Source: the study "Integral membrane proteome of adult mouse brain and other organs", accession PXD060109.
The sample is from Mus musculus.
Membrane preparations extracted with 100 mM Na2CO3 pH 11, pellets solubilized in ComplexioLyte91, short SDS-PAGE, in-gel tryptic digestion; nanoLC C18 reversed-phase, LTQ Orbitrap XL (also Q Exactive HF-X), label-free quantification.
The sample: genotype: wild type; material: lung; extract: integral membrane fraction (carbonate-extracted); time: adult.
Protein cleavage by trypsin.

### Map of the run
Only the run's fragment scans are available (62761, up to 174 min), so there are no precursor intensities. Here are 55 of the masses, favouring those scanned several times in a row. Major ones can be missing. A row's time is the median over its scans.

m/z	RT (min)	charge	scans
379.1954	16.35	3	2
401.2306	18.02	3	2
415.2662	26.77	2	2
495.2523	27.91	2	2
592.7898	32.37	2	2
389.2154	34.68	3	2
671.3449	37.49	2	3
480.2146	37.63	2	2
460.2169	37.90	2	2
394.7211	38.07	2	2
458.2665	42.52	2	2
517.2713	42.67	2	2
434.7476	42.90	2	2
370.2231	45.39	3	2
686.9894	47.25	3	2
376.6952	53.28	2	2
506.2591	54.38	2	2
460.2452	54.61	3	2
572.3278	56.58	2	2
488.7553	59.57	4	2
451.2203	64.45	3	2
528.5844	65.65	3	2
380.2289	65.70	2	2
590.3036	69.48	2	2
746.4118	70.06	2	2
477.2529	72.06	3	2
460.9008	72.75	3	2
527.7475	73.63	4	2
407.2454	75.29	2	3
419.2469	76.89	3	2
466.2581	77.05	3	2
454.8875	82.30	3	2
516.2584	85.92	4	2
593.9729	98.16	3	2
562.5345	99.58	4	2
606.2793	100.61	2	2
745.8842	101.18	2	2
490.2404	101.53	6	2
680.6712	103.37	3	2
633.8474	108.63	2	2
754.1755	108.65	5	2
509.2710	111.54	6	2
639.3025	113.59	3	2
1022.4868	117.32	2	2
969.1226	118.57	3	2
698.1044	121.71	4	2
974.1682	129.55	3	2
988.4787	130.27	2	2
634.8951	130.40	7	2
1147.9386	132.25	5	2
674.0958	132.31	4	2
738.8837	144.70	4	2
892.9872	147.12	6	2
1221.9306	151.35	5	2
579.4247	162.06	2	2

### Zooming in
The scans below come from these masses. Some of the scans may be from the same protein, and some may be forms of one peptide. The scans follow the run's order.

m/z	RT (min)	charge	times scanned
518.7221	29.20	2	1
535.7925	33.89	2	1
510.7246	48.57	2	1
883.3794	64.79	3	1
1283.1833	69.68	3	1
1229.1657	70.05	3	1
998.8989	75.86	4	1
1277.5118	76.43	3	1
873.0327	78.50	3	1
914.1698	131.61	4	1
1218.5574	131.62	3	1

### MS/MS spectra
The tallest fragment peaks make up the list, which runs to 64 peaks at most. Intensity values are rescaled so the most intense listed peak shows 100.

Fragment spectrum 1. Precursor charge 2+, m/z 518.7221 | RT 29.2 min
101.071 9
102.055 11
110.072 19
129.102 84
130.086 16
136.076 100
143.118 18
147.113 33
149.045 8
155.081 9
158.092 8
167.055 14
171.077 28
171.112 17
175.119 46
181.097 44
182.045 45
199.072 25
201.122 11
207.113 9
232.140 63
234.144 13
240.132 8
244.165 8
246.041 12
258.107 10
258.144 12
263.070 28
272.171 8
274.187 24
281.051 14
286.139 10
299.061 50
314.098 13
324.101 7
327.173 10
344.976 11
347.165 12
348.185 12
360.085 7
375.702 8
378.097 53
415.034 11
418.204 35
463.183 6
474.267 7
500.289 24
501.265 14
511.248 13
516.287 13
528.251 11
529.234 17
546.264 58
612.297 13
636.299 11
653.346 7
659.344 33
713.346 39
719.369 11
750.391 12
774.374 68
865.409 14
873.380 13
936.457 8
Best match: DM(ox)DLQADGR
Estimated confidence: high
Peak labels:
101.071 9 Imm-Q
102.055 11 unassigned
110.072 19 unassigned
129.102 84 unassigned
130.086 16 unassigned
136.076 100 unassigned
143.118 18 unassigned
147.113 33 unassigned
149.045 8 unassigned
155.081 9 unassigned
158.092 8 y1-NH3
167.055 14 unassigned
171.077 28 unassigned
171.112 17 unassigned
175.119 46 y1
181.097 44 unassigned
182.045 45 unassigned
199.072 25 b2-CH4SO
201.122 11 unassigned
207.113 9 unassigned
232.140 63 y2
234.144 13 unassigned
240.132 8 unassigned
244.165 8 unassigned
246.041 12 unassigned
258.107 10 unassigned
258.144 12 unassigned
263.070 28 b2
272.171 8 unassigned
274.187 24 unassigned
281.051 14 unassigned
286.139 10 unassigned
299.061 50 unassigned
314.098 13 b3-CH4SO
324.101 7 unassigned
327.173 10 unassigned
344.976 11 unassigned
347.165 12 y3
348.185 12 unassigned
360.085 7 b3-H2O
375.702 8 unassigned
378.097 53 b3
415.034 11 unassigned
418.204 35 y4
463.183 6 unassigned
474.267 7 unassigned
500.289 24 unassigned
501.265 14 unassigned
511.248 13 unassigned
516.287 13 unassigned
528.251 11 y5-H2O
529.234 17 y5-NH3
546.264 58 y5
612.297 13 unassigned
636.299 11 unassigned
653.346 7 unassigned
659.344 33 y6
713.346 39 unassigned
719.369 11 unassigned
750.391 12 unassigned
774.374 68 y7
865.409 14 unassigned
873.380 13 unassigned
936.457 8 unassigned

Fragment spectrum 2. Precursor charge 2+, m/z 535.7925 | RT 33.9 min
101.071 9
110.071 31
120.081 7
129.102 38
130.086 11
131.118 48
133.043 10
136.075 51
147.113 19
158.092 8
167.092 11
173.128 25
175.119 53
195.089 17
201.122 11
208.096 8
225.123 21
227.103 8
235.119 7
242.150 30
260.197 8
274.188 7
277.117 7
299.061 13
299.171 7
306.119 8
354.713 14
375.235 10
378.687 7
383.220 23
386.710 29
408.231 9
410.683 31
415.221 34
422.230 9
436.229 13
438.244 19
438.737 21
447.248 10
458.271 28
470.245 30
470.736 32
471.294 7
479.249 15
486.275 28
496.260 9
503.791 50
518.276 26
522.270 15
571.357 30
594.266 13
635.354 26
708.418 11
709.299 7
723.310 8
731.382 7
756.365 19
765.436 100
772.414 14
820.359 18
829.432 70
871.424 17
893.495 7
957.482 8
Best match: LQGHLM(ox)TVR
Estimated confidence: high
Peak labels:
101.071 9 Imm-Q
110.071 31 Imm-H
120.081 7 unassigned
129.102 38 unassigned
130.086 11 unassigned
131.118 48 unassigned
133.043 10 unassigned
136.075 51 unassigned
147.113 19 unassigned
158.092 8 y1-NH3
167.092 11 unassigned
173.128 25 unassigned
175.119 53 y1
195.089 17 unassigned
201.122 11 unassigned
208.096 8 unassigned
225.123 21 b2-NH3
227.103 8 unassigned
235.119 7 unassigned
242.150 30 b2
260.197 8 unassigned
274.188 7 y2
277.117 7 unassigned
299.061 13 unassigned
299.171 7 b3
306.119 8 unassigned
354.713 14 y6-CH4SO++
375.235 10 y3
378.687 7 unassigned
383.220 23 y7-CH4SO++
386.710 29 y6++
408.231 9 a4
410.683 31 unassigned
415.221 34 y7++
422.230 9 unassigned
436.229 13 b4
438.244 19 unassigned
438.737 21 unassigned
447.248 10 y8-CH4SO++
458.271 28 y4-CH4SO
470.245 30 y8-H2O++
470.736 32 y8-NH3++
471.294 7 unassigned
479.249 15 y8++
486.275 28 unassigned
496.260 9 unassigned
503.791 50 prec-CH4SO++
518.276 26 unassigned
522.270 15 y4
571.357 30 y5-CH4SO
594.266 13 unassigned
635.354 26 y5
708.418 11 y6-CH4SO
709.299 7 unassigned
723.310 8 unassigned
731.382 7 unassigned
756.365 19 unassigned
765.436 100 y7-CH4SO
772.414 14 y6
820.359 18 unassigned
829.432 70 y7
871.424 17 unassigned
893.495 7 y8-CH4SO
957.482 8 unassigned

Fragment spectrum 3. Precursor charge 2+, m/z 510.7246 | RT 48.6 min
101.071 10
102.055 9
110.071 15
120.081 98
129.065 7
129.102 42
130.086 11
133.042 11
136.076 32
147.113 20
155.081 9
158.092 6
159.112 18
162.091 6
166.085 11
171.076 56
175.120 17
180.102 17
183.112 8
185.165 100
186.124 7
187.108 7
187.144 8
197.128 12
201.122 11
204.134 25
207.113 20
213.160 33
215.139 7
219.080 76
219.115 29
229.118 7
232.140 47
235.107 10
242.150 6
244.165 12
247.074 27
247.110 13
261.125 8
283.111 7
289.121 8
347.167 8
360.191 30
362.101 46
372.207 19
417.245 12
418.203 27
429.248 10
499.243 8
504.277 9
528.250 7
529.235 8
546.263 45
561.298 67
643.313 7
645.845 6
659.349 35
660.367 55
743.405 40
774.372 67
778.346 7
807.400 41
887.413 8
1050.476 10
Relative to scan 1, this peptide measures about 15.99 Da lighter. The peaks in common include scan 1's y1, y2, y3, y4, y5, y6 and y7. Shifted by that mass: scan 1's b2 to 247.074, b3 to 362.101.
Best match: DMDLQADGR
Estimated confidence: high
Peak labels:
101.071 10 Imm-Q
102.055 9 unassigned
110.071 15 unassigned
120.081 98 unassigned
129.065 7 unassigned
129.102 42 unassigned
130.086 11 unassigned
133.042 11 unassigned
136.076 32 unassigned
147.113 20 unassigned
155.081 9 unassigned
158.092 6 y1-NH3
159.112 18 unassigned
162.091 6 unassigned
166.085 11 unassigned
171.076 56 unassigned
175.120 17 y1
180.102 17 unassigned
183.112 8 unassigned
185.165 100 unassigned
186.124 7 unassigned
187.108 7 unassigned
187.144 8 unassigned
197.128 12 unassigned
201.122 11 unassigned
204.134 25 unassigned
207.113 20 unassigned
213.160 33 unassigned
215.139 7 unassigned
219.080 76 a2
219.115 29 unassigned
229.118 7 unassigned
232.140 47 y2
235.107 10 unassigned
242.150 6 unassigned
244.165 12 unassigned
247.074 27 b2
247.110 13 unassigned
261.125 8 unassigned
283.111 7 unassigned
289.121 8 unassigned
347.167 8 y3
360.191 30 unassigned
362.101 46 b3
372.207 19 unassigned
417.245 12 unassigned
418.203 27 y4
429.248 10 unassigned
499.243 8 unassigned
504.277 9 unassigned
528.250 7 y5-H2O
529.235 8 y5-NH3
546.263 45 y5
561.298 67 unassigned
643.313 7 unassigned
645.845 6 unassigned
659.349 35 y6
660.367 55 unassigned
743.405 40 unassigned
774.372 67 y7
778.346 7 unassigned
807.400 41 unassigned
887.413 8 unassigned
1050.476 10 unassigned

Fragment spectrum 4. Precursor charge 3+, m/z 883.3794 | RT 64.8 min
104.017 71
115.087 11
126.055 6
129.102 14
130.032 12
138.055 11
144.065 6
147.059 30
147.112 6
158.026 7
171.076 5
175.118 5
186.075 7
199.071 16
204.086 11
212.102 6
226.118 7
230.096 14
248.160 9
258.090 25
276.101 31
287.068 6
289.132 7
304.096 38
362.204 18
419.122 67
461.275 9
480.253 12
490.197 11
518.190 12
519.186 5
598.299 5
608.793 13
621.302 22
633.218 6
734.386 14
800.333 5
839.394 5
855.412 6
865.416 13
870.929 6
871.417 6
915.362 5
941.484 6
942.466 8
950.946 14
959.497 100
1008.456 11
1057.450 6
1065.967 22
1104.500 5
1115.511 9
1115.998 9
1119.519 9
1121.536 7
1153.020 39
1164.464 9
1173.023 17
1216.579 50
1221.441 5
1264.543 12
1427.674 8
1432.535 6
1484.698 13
Best match: C(pam)EDVDDC(cam)KQGPNPC(cam)PQLC(cam)VNTK
Estimated confidence: medium
Peak labels:
104.017 71 unassigned
115.087 11 unassigned
126.055 6 unassigned
129.102 14 y1-H2O
130.032 12 unassigned
138.055 11 unassigned
144.065 6 unassigned
147.059 30 a1
147.112 6 y1
158.026 7 unassigned
171.076 5 unassigned
175.118 5 unassigned
186.075 7 unassigned
199.071 16 unassigned
204.086 11 unassigned
212.102 6 internal PN
226.118 7 internal PQ
230.096 14 internal PC(cam)-CO
248.160 9 y2
258.090 25 internal PC(cam)
276.101 31 a2
287.068 6 unassigned
289.132 7 internal C(cam)K
304.096 38 b2
362.204 18 y3
419.122 67 b3
461.275 9 y4
480.253 12 y8++
490.197 11 a4
518.190 12 b4
519.186 5 internal DDC(cam)K
598.299 5 internal PQLC(cam)V
608.793 13 y10++
621.302 22 y5
633.218 6 b5
734.386 14 y6
800.333 5 unassigned
839.394 5 unassigned
855.412 6 unassigned
865.416 13 unassigned
870.929 6 y15++
871.417 6 unassigned
915.362 5 unassigned
941.484 6 y8-H2O
942.466 8 y8-NH3
950.946 14 y16++
959.497 100 y8
1008.456 11 y17++
1057.450 6 y18-NH3++
1065.967 22 y18++
1104.500 5 unassigned
1115.511 9 y19++
1115.998 9 unassigned
1119.519 9 y9
1121.536 7 unassigned
1153.020 39 unassigned
1164.464 9 unassigned
1173.023 17 y20++
1216.579 50 y10
1221.441 5 b10
1264.543 12 unassigned
1427.674 8 y12
1432.535 6 b12
1484.698 13 y13

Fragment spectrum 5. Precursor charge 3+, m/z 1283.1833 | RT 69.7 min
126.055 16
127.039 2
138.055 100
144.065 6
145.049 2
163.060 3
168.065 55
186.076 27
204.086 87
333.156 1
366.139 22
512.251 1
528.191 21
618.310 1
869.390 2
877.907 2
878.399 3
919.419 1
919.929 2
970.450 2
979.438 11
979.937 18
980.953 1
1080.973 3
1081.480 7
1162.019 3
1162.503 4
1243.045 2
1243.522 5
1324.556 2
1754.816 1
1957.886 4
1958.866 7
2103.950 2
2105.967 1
Best match: GFQWVTGDN(HexNAc4Hex7Fuc1)HTSYSR
Estimated confidence: fairly high
Peak labels:
126.055 16 unassigned
127.039 2 unassigned
138.055 100 HexNAc fragment oxonium
144.065 6 HexNAc fragment oxonium
145.049 2 unassigned
163.060 3 unassigned
168.065 55 HexNAc-2H2O oxonium
186.076 27 HexNAc-H2O oxonium
204.086 87 HexNAc oxonium
333.156 1 b3
366.139 22 HexHexNAc oxonium
512.251 1 y4
528.191 21 Hex2HexNAc oxonium
618.310 1 b5
869.390 2 unassigned
877.907 2 Y0++
878.399 3 unassigned
919.419 1 unassigned
919.929 2 unassigned
970.450 2 unassigned
979.438 11 y8
979.937 18 unassigned
980.953 1 unassigned
1080.973 3 Y2++
1081.480 7 Y2++ isotope
1162.019 3 Y3++
1162.503 4 unassigned
1243.045 2 Y4++
1243.522 5 unassigned
1324.556 2 unassigned
1754.816 1 Y0
1957.886 4 Y1
1958.866 7 unassigned
2103.950 2 Y1+Fuc
2105.967 1 unassigned

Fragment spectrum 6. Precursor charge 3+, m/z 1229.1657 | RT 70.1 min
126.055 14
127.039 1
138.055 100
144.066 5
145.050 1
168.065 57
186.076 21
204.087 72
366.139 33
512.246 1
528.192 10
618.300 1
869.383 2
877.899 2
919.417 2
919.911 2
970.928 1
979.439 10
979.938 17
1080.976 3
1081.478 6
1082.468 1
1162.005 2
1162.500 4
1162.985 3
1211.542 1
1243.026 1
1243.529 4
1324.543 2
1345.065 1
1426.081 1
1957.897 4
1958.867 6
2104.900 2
Best match: GFQWVTGDNHTSYSR plus an N-glycan near 1931 Da; its composition is open
Estimated confidence: fairly high
Peak labels:
126.055 14 unassigned
127.039 1 unassigned
138.055 100 HexNAc fragment oxonium
144.066 5 HexNAc fragment oxonium
145.050 1 unassigned
168.065 57 HexNAc-2H2O oxonium
186.076 21 HexNAc-H2O oxonium
204.087 72 HexNAc oxonium
366.139 33 HexHexNAc oxonium
512.246 1 y4
528.192 10 Hex2HexNAc oxonium
618.300 1 b5
869.383 2 unassigned
877.899 2 Y0++
919.417 2 unassigned
919.911 2 unassigned
970.928 1 unassigned
979.439 10 y8
979.938 17 unassigned
1080.976 3 Y2++
1081.478 6 Y2++ isotope
1082.468 1 unassigned
1162.005 2 Y3++
1162.500 4 Y3++ isotope
1162.985 3 unassigned
1211.542 1 unassigned
1243.026 1 Y4++
1243.529 4 b11
1324.543 2 unassigned
1345.065 1 unassigned
1426.081 1 unassigned
1957.897 4 Y1
1958.867 6 unassigned
2104.900 2 unassigned

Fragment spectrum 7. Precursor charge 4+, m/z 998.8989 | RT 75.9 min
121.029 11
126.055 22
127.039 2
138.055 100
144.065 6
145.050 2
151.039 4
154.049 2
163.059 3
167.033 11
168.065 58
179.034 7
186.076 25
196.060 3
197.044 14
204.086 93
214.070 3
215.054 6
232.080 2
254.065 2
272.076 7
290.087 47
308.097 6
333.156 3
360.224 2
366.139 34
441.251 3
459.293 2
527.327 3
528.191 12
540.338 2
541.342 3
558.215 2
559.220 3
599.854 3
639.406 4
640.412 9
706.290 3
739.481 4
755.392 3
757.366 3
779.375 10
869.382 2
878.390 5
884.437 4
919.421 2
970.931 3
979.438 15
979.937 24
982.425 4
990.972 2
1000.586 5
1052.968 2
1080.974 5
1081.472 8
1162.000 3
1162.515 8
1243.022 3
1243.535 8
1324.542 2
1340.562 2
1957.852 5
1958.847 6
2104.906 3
Best match: GFQWVTGDN(HexNAc4Hex5NeuGc2)HTSYSR at M+1
Estimated confidence: fairly high
Peak labels:
121.029 11 unassigned
126.055 22 unassigned
127.039 2 unassigned
138.055 100 HexNAc fragment oxonium
144.065 6 HexNAc fragment oxonium
145.050 2 unassigned
151.039 4 unassigned
154.049 2 unassigned
163.059 3 unassigned
167.033 11 unassigned
168.065 58 HexNAc-2H2O oxonium
179.034 7 unassigned
186.076 25 HexNAc-H2O oxonium
196.060 3 unassigned
197.044 14 unassigned
204.086 93 HexNAc oxonium
214.070 3 unassigned
215.054 6 unassigned
232.080 2 unassigned
254.065 2 unassigned
272.076 7 unassigned
290.087 47 NeuGc-H2O oxonium
308.097 6 NeuGc oxonium
333.156 3 b3
360.224 2 unassigned
366.139 34 HexHexNAc oxonium
441.251 3 unassigned
459.293 2 unassigned
527.327 3 unassigned
528.191 12 Hex2HexNAc oxonium
540.338 2 unassigned
541.342 3 unassigned
558.215 2 unassigned
559.220 3 unassigned
599.854 3 unassigned
639.406 4 unassigned
640.412 9 unassigned
706.290 3 unassigned
739.481 4 unassigned
755.392 3 unassigned
757.366 3 unassigned
779.375 10 unassigned
869.382 2 unassigned
878.390 5 unassigned
884.437 4 unassigned
919.421 2 unassigned
970.931 3 unassigned
979.438 15 y8
979.937 24 unassigned
982.425 4 unassigned
990.972 2 unassigned
1000.586 5 unassigned
1052.968 2 unassigned
1080.974 5 Y2++
1081.472 8 Y2++ isotope
1162.000 3 Y3++
1162.515 8 unassigned
1243.022 3 Y4++
1243.535 8 b11
1324.542 2 unassigned
1340.562 2 unassigned
1957.852 5 Y1
1958.847 6 Y1 isotope
2104.906 3 unassigned

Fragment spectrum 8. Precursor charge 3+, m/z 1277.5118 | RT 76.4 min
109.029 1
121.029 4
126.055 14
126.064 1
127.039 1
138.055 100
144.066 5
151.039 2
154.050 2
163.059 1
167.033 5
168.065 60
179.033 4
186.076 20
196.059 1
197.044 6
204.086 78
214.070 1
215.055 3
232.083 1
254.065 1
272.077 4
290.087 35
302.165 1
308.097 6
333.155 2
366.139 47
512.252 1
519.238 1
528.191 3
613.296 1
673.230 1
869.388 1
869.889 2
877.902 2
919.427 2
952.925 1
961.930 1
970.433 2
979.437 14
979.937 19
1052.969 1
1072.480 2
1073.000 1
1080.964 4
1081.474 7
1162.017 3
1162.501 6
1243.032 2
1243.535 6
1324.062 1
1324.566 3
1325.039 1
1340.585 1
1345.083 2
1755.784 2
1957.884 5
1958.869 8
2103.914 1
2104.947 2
Best match: GFQWVTGDN(HexNAc4Hex5Fuc1NeuGc1)HTSYSR
Estimated confidence: fairly high
Peak labels:
109.029 1 unassigned
121.029 4 unassigned
126.055 14 unassigned
126.064 1 unassigned
127.039 1 unassigned
138.055 100 HexNAc fragment oxonium
144.066 5 HexNAc fragment oxonium
151.039 2 unassigned
154.050 2 unassigned
163.059 1 unassigned
167.033 5 unassigned
168.065 60 HexNAc-2H2O oxonium
179.033 4 unassigned
186.076 20 HexNAc-H2O oxonium
196.059 1 unassigned
197.044 6 unassigned
204.086 78 HexNAc oxonium
214.070 1 unassigned
215.055 3 unassigned
232.083 1 unassigned
254.065 1 unassigned
272.077 4 unassigned
290.087 35 NeuGc-H2O oxonium
302.165 1 unassigned
308.097 6 NeuGc oxonium
333.155 2 b3
366.139 47 HexHexNAc oxonium
512.252 1 y4
519.238 1 b4
528.191 3 Hex2HexNAc oxonium
613.296 1 y5
673.230 1 unassigned
869.388 1 unassigned
869.889 2 unassigned
877.902 2 Y0++
919.427 2 unassigned
952.925 1 unassigned
961.930 1 unassigned
970.433 2 unassigned
979.437 14 y8
979.937 19 unassigned
1052.969 1 unassigned
1072.480 2 unassigned
1073.000 1 unassigned
1080.964 4 Y2++
1081.474 7 Y2++ isotope
1162.017 3 Y3++
1162.501 6 unassigned
1243.032 2 Y4++
1243.535 6 b11
1324.062 1 Y5++
1324.566 3 Y5++ isotope
1325.039 1 unassigned
1340.585 1 unassigned
1345.083 2 unassigned
1755.784 2 unassigned
1957.884 5 Y1
1958.869 8 unassigned
2103.914 1 Y1+Fuc
2104.947 2 unassigned

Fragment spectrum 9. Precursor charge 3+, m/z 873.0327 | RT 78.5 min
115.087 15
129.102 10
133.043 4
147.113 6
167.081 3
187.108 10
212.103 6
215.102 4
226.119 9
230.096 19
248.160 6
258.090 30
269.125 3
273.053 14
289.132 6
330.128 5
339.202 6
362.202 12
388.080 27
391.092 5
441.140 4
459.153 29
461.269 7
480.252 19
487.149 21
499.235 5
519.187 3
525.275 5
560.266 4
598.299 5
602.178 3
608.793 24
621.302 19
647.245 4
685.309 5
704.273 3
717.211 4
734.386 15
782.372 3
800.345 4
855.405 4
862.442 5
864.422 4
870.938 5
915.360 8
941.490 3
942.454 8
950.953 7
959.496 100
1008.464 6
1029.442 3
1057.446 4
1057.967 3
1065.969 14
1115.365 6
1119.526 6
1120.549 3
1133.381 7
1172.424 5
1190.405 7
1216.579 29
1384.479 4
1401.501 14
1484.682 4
Best match: C(pyrocam)EDVDDC(cam)KQGPNPC(cam)PQLC(cam)VNTK
Estimated confidence: medium
Peak labels:
115.087 15 unassigned
129.102 10 y1-H2O
133.043 4 Imm-C(cam)
147.113 6 y1
167.081 3 unassigned
187.108 10 internal DV-CO
212.103 6 internal PN
215.102 4 internal DV
226.119 9 internal PQ
230.096 19 internal PC(cam)-CO
248.160 6 y2
258.090 30 internal PC(cam)
269.125 3 internal GPN
273.053 14 b2
289.132 6 internal C(cam)K
330.128 5 internal DVD
339.202 6 internal PQL
362.202 12 y3
388.080 27 b3
391.092 5 internal DDC(cam)
441.140 4 unassigned
459.153 29 a4
461.269 7 y4
480.252 19 y8++
487.149 21 b4
499.235 5 internal C(cam)PQL
519.187 3 internal DDC(cam)K
525.275 5 unassigned
560.266 4 y9++
598.299 5 internal PQLC(cam)V
602.178 3 b5
608.793 24 y10++
621.302 19 y5
647.245 4 unassigned
685.309 5 unassigned
704.273 3 unassigned
717.211 4 unassigned
734.386 15 y6
782.372 3 unassigned
800.345 4 unassigned
855.405 4 unassigned
862.442 5 y7
864.422 4 unassigned
870.938 5 unassigned
915.360 8 unassigned
941.490 3 y8-H2O
942.454 8 unassigned
950.953 7 unassigned
959.496 100 y8
1008.464 6 y17++
1029.442 3 unassigned
1057.446 4 y18-NH3++
1057.967 3 unassigned
1065.969 14 y18++
1115.365 6 b9-H2O
1119.526 6 y9
1120.549 3 unassigned
1133.381 7 b9
1172.424 5 unassigned
1190.405 7 b10
1216.579 29 y10
1384.479 4 b12-NH3
1401.501 14 b12
1484.682 4 y13

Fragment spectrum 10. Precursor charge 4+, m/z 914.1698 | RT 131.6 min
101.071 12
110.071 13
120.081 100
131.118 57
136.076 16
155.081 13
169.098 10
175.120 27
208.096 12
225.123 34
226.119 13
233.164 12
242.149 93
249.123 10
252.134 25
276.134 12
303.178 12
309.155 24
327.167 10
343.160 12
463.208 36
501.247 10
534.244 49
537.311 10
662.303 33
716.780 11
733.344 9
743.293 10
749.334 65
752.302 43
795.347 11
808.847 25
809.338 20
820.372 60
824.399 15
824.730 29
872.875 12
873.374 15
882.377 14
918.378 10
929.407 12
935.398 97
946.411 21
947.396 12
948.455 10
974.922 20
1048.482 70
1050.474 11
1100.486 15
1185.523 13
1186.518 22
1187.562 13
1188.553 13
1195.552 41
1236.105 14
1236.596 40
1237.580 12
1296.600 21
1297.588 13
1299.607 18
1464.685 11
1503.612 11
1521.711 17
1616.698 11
Best match: LQPTGSQC(cam)VEHEC(cam)FALFQGPATFLDASQAC(cam)QR
Estimated confidence: high
Peak labels:
101.071 12 Imm-Q
110.071 13 Imm-H
120.081 100 Imm-F
131.118 57 unassigned
136.076 16 unassigned
155.081 13 internal GP
169.098 10 internal PA
175.120 27 y1
208.096 12 unassigned
225.123 34 b2-NH3
226.119 13 internal QP
233.164 12 unassigned
242.149 93 b2
249.123 10 internal TF
252.134 25 unassigned
276.134 12 internal FQ
303.178 12 y2
309.155 24 internal QPT-H2O
327.167 10 internal QPT
343.160 12 internal PTGS
463.208 36 y3
501.247 10 unassigned
534.244 49 y4
537.311 10 unassigned
662.303 33 y5
716.780 11 unassigned
733.344 9 unassigned
743.293 10 unassigned
749.334 65 y6
752.302 43 unassigned
795.347 11 unassigned
808.847 25 unassigned
809.338 20 unassigned
820.372 60 y7
824.399 15 unassigned
824.730 29 unassigned
872.875 12 b15++
873.374 15 b15++ isotope
882.377 14 unassigned
918.378 10 y8-NH3
929.407 12 b16++
935.398 97 y8
946.411 21 unassigned
947.396 12 unassigned
948.455 10 unassigned
974.922 20 unassigned
1048.482 70 y9
1050.474 11 unassigned
1100.486 15 unassigned
1185.523 13 unassigned
1186.518 22 unassigned
1187.562 13 unassigned
1188.553 13 unassigned
1195.552 41 y10
1236.105 14 unassigned
1236.596 40 unassigned
1237.580 12 unassigned
1296.600 21 y11
1297.588 13 unassigned
1299.607 18 unassigned
1464.685 11 y13
1503.612 11 unassigned
1521.711 17 y14
1616.698 11 unassigned

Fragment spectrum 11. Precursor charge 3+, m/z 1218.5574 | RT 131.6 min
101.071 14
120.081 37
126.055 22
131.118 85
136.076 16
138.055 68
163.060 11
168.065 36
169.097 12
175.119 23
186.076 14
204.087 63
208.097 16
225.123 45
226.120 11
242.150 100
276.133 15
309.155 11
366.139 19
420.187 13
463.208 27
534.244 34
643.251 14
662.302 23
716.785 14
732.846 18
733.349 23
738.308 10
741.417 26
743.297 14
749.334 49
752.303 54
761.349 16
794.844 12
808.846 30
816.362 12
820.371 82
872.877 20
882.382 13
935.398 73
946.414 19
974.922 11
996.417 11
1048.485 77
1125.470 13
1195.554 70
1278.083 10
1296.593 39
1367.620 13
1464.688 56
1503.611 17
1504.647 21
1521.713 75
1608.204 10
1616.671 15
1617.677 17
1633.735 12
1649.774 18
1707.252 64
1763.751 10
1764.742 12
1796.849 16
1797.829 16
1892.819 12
The same neutral mass as scan 10, in a different charge state and at about the same time. Recurring here: that scan's y6, y7, y8, y9, y10, y11, y13 and y14.
Best match: LQPTGSQC(cam)VEHEC(cam)FALFQGPATFLDASQAC(cam)QR
Estimated confidence: high
Peak labels:
101.071 14 Imm-Q
120.081 37 Imm-F
126.055 22 unassigned
131.118 85 unassigned
136.076 16 unassigned
138.055 68 unassigned
163.060 11 unassigned
168.065 36 unassigned
169.097 12 internal PA
175.119 23 y1
186.076 14 unassigned
204.087 63 unassigned
208.097 16 unassigned
225.123 45 b2-NH3
226.120 11 internal QP
242.150 100 b2
276.133 15 internal FQ
309.155 11 unassigned
366.139 19 unassigned
420.187 13 unassigned
463.208 27 y3
534.244 34 y4
643.251 14 unassigned
662.302 23 y5
716.785 14 unassigned
732.846 18 y13++
733.349 23 y13++ isotope
738.308 10 unassigned
741.417 26 unassigned
743.297 14 unassigned
749.334 49 y6
752.303 54 unassigned
761.349 16 y14++
794.844 12 unassigned
808.846 30 unassigned
816.362 12 unassigned
820.371 82 y7
872.877 20 b15++
882.382 13 unassigned
935.398 73 y8
946.414 19 unassigned
974.922 11 unassigned
996.417 11 unassigned
1048.485 77 y9
1125.470 13 unassigned
1195.554 70 y10
1278.083 10 unassigned
1296.593 39 y11
1367.620 13 y12
1464.688 56 y13
1503.611 17 unassigned
1504.647 21 unassigned
1521.713 75 y14
1608.204 10 unassigned
1616.671 15 unassigned
1617.677 17 unassigned
1633.735 12 unassigned
1649.774 18 y15
1707.252 64 unassigned
1763.751 10 unassigned
1764.742 12 unassigned
1796.849 16 y16
1797.829 16 unassigned
1892.819 12 unassigned

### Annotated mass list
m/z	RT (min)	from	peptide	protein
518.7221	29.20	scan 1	DM(ox)DLQADGR	Thbd
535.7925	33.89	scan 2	LQGHLM(ox)TVR	Thbd
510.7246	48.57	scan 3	DMDLQADGR	Thbd
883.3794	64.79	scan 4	C(pam)EDVDDC(cam)KQGPNPC(cam)PQLC(cam)VNTK (uncertain)	Thbd, if the peptide is right
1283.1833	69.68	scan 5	GFQWVTGDN(HexNAc4Hex7Fuc1)HTSYSR	Thbd
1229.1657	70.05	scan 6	GFQWVTGDNHTSYSR carrying about 1931 Da of N-glycan of unsettled composition	Thbd
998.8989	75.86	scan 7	GFQWVTGDN(HexNAc4Hex5NeuGc2)HTSYSR at M+1	Thbd
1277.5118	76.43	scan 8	GFQWVTGDN(HexNAc4Hex5Fuc1NeuGc1)HTSYSR	Thbd
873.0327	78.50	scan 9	C(pyrocam)EDVDDC(cam)KQGPNPC(cam)PQLC(cam)VNTK (uncertain)	Thbd, if the peptide is right
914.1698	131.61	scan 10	LQPTGSQC(cam)VEHEC(cam)FALFQGPATFLDASQAC(cam)QR	Thbd
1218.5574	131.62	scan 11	LQPTGSQC(cam)VEHEC(cam)FALFQGPATFLDASQAC(cam)QR	Thbd

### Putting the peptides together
- Scans 1, 2, 3, 5, 6, 7, 8, 10 and 11: 4 peptides of Thrombomodulin (Thbd, P15306). These scans cover residues 23-63, 105-119 and 269-277 of its 577 residues. Scans 4 and 9 may belong here too.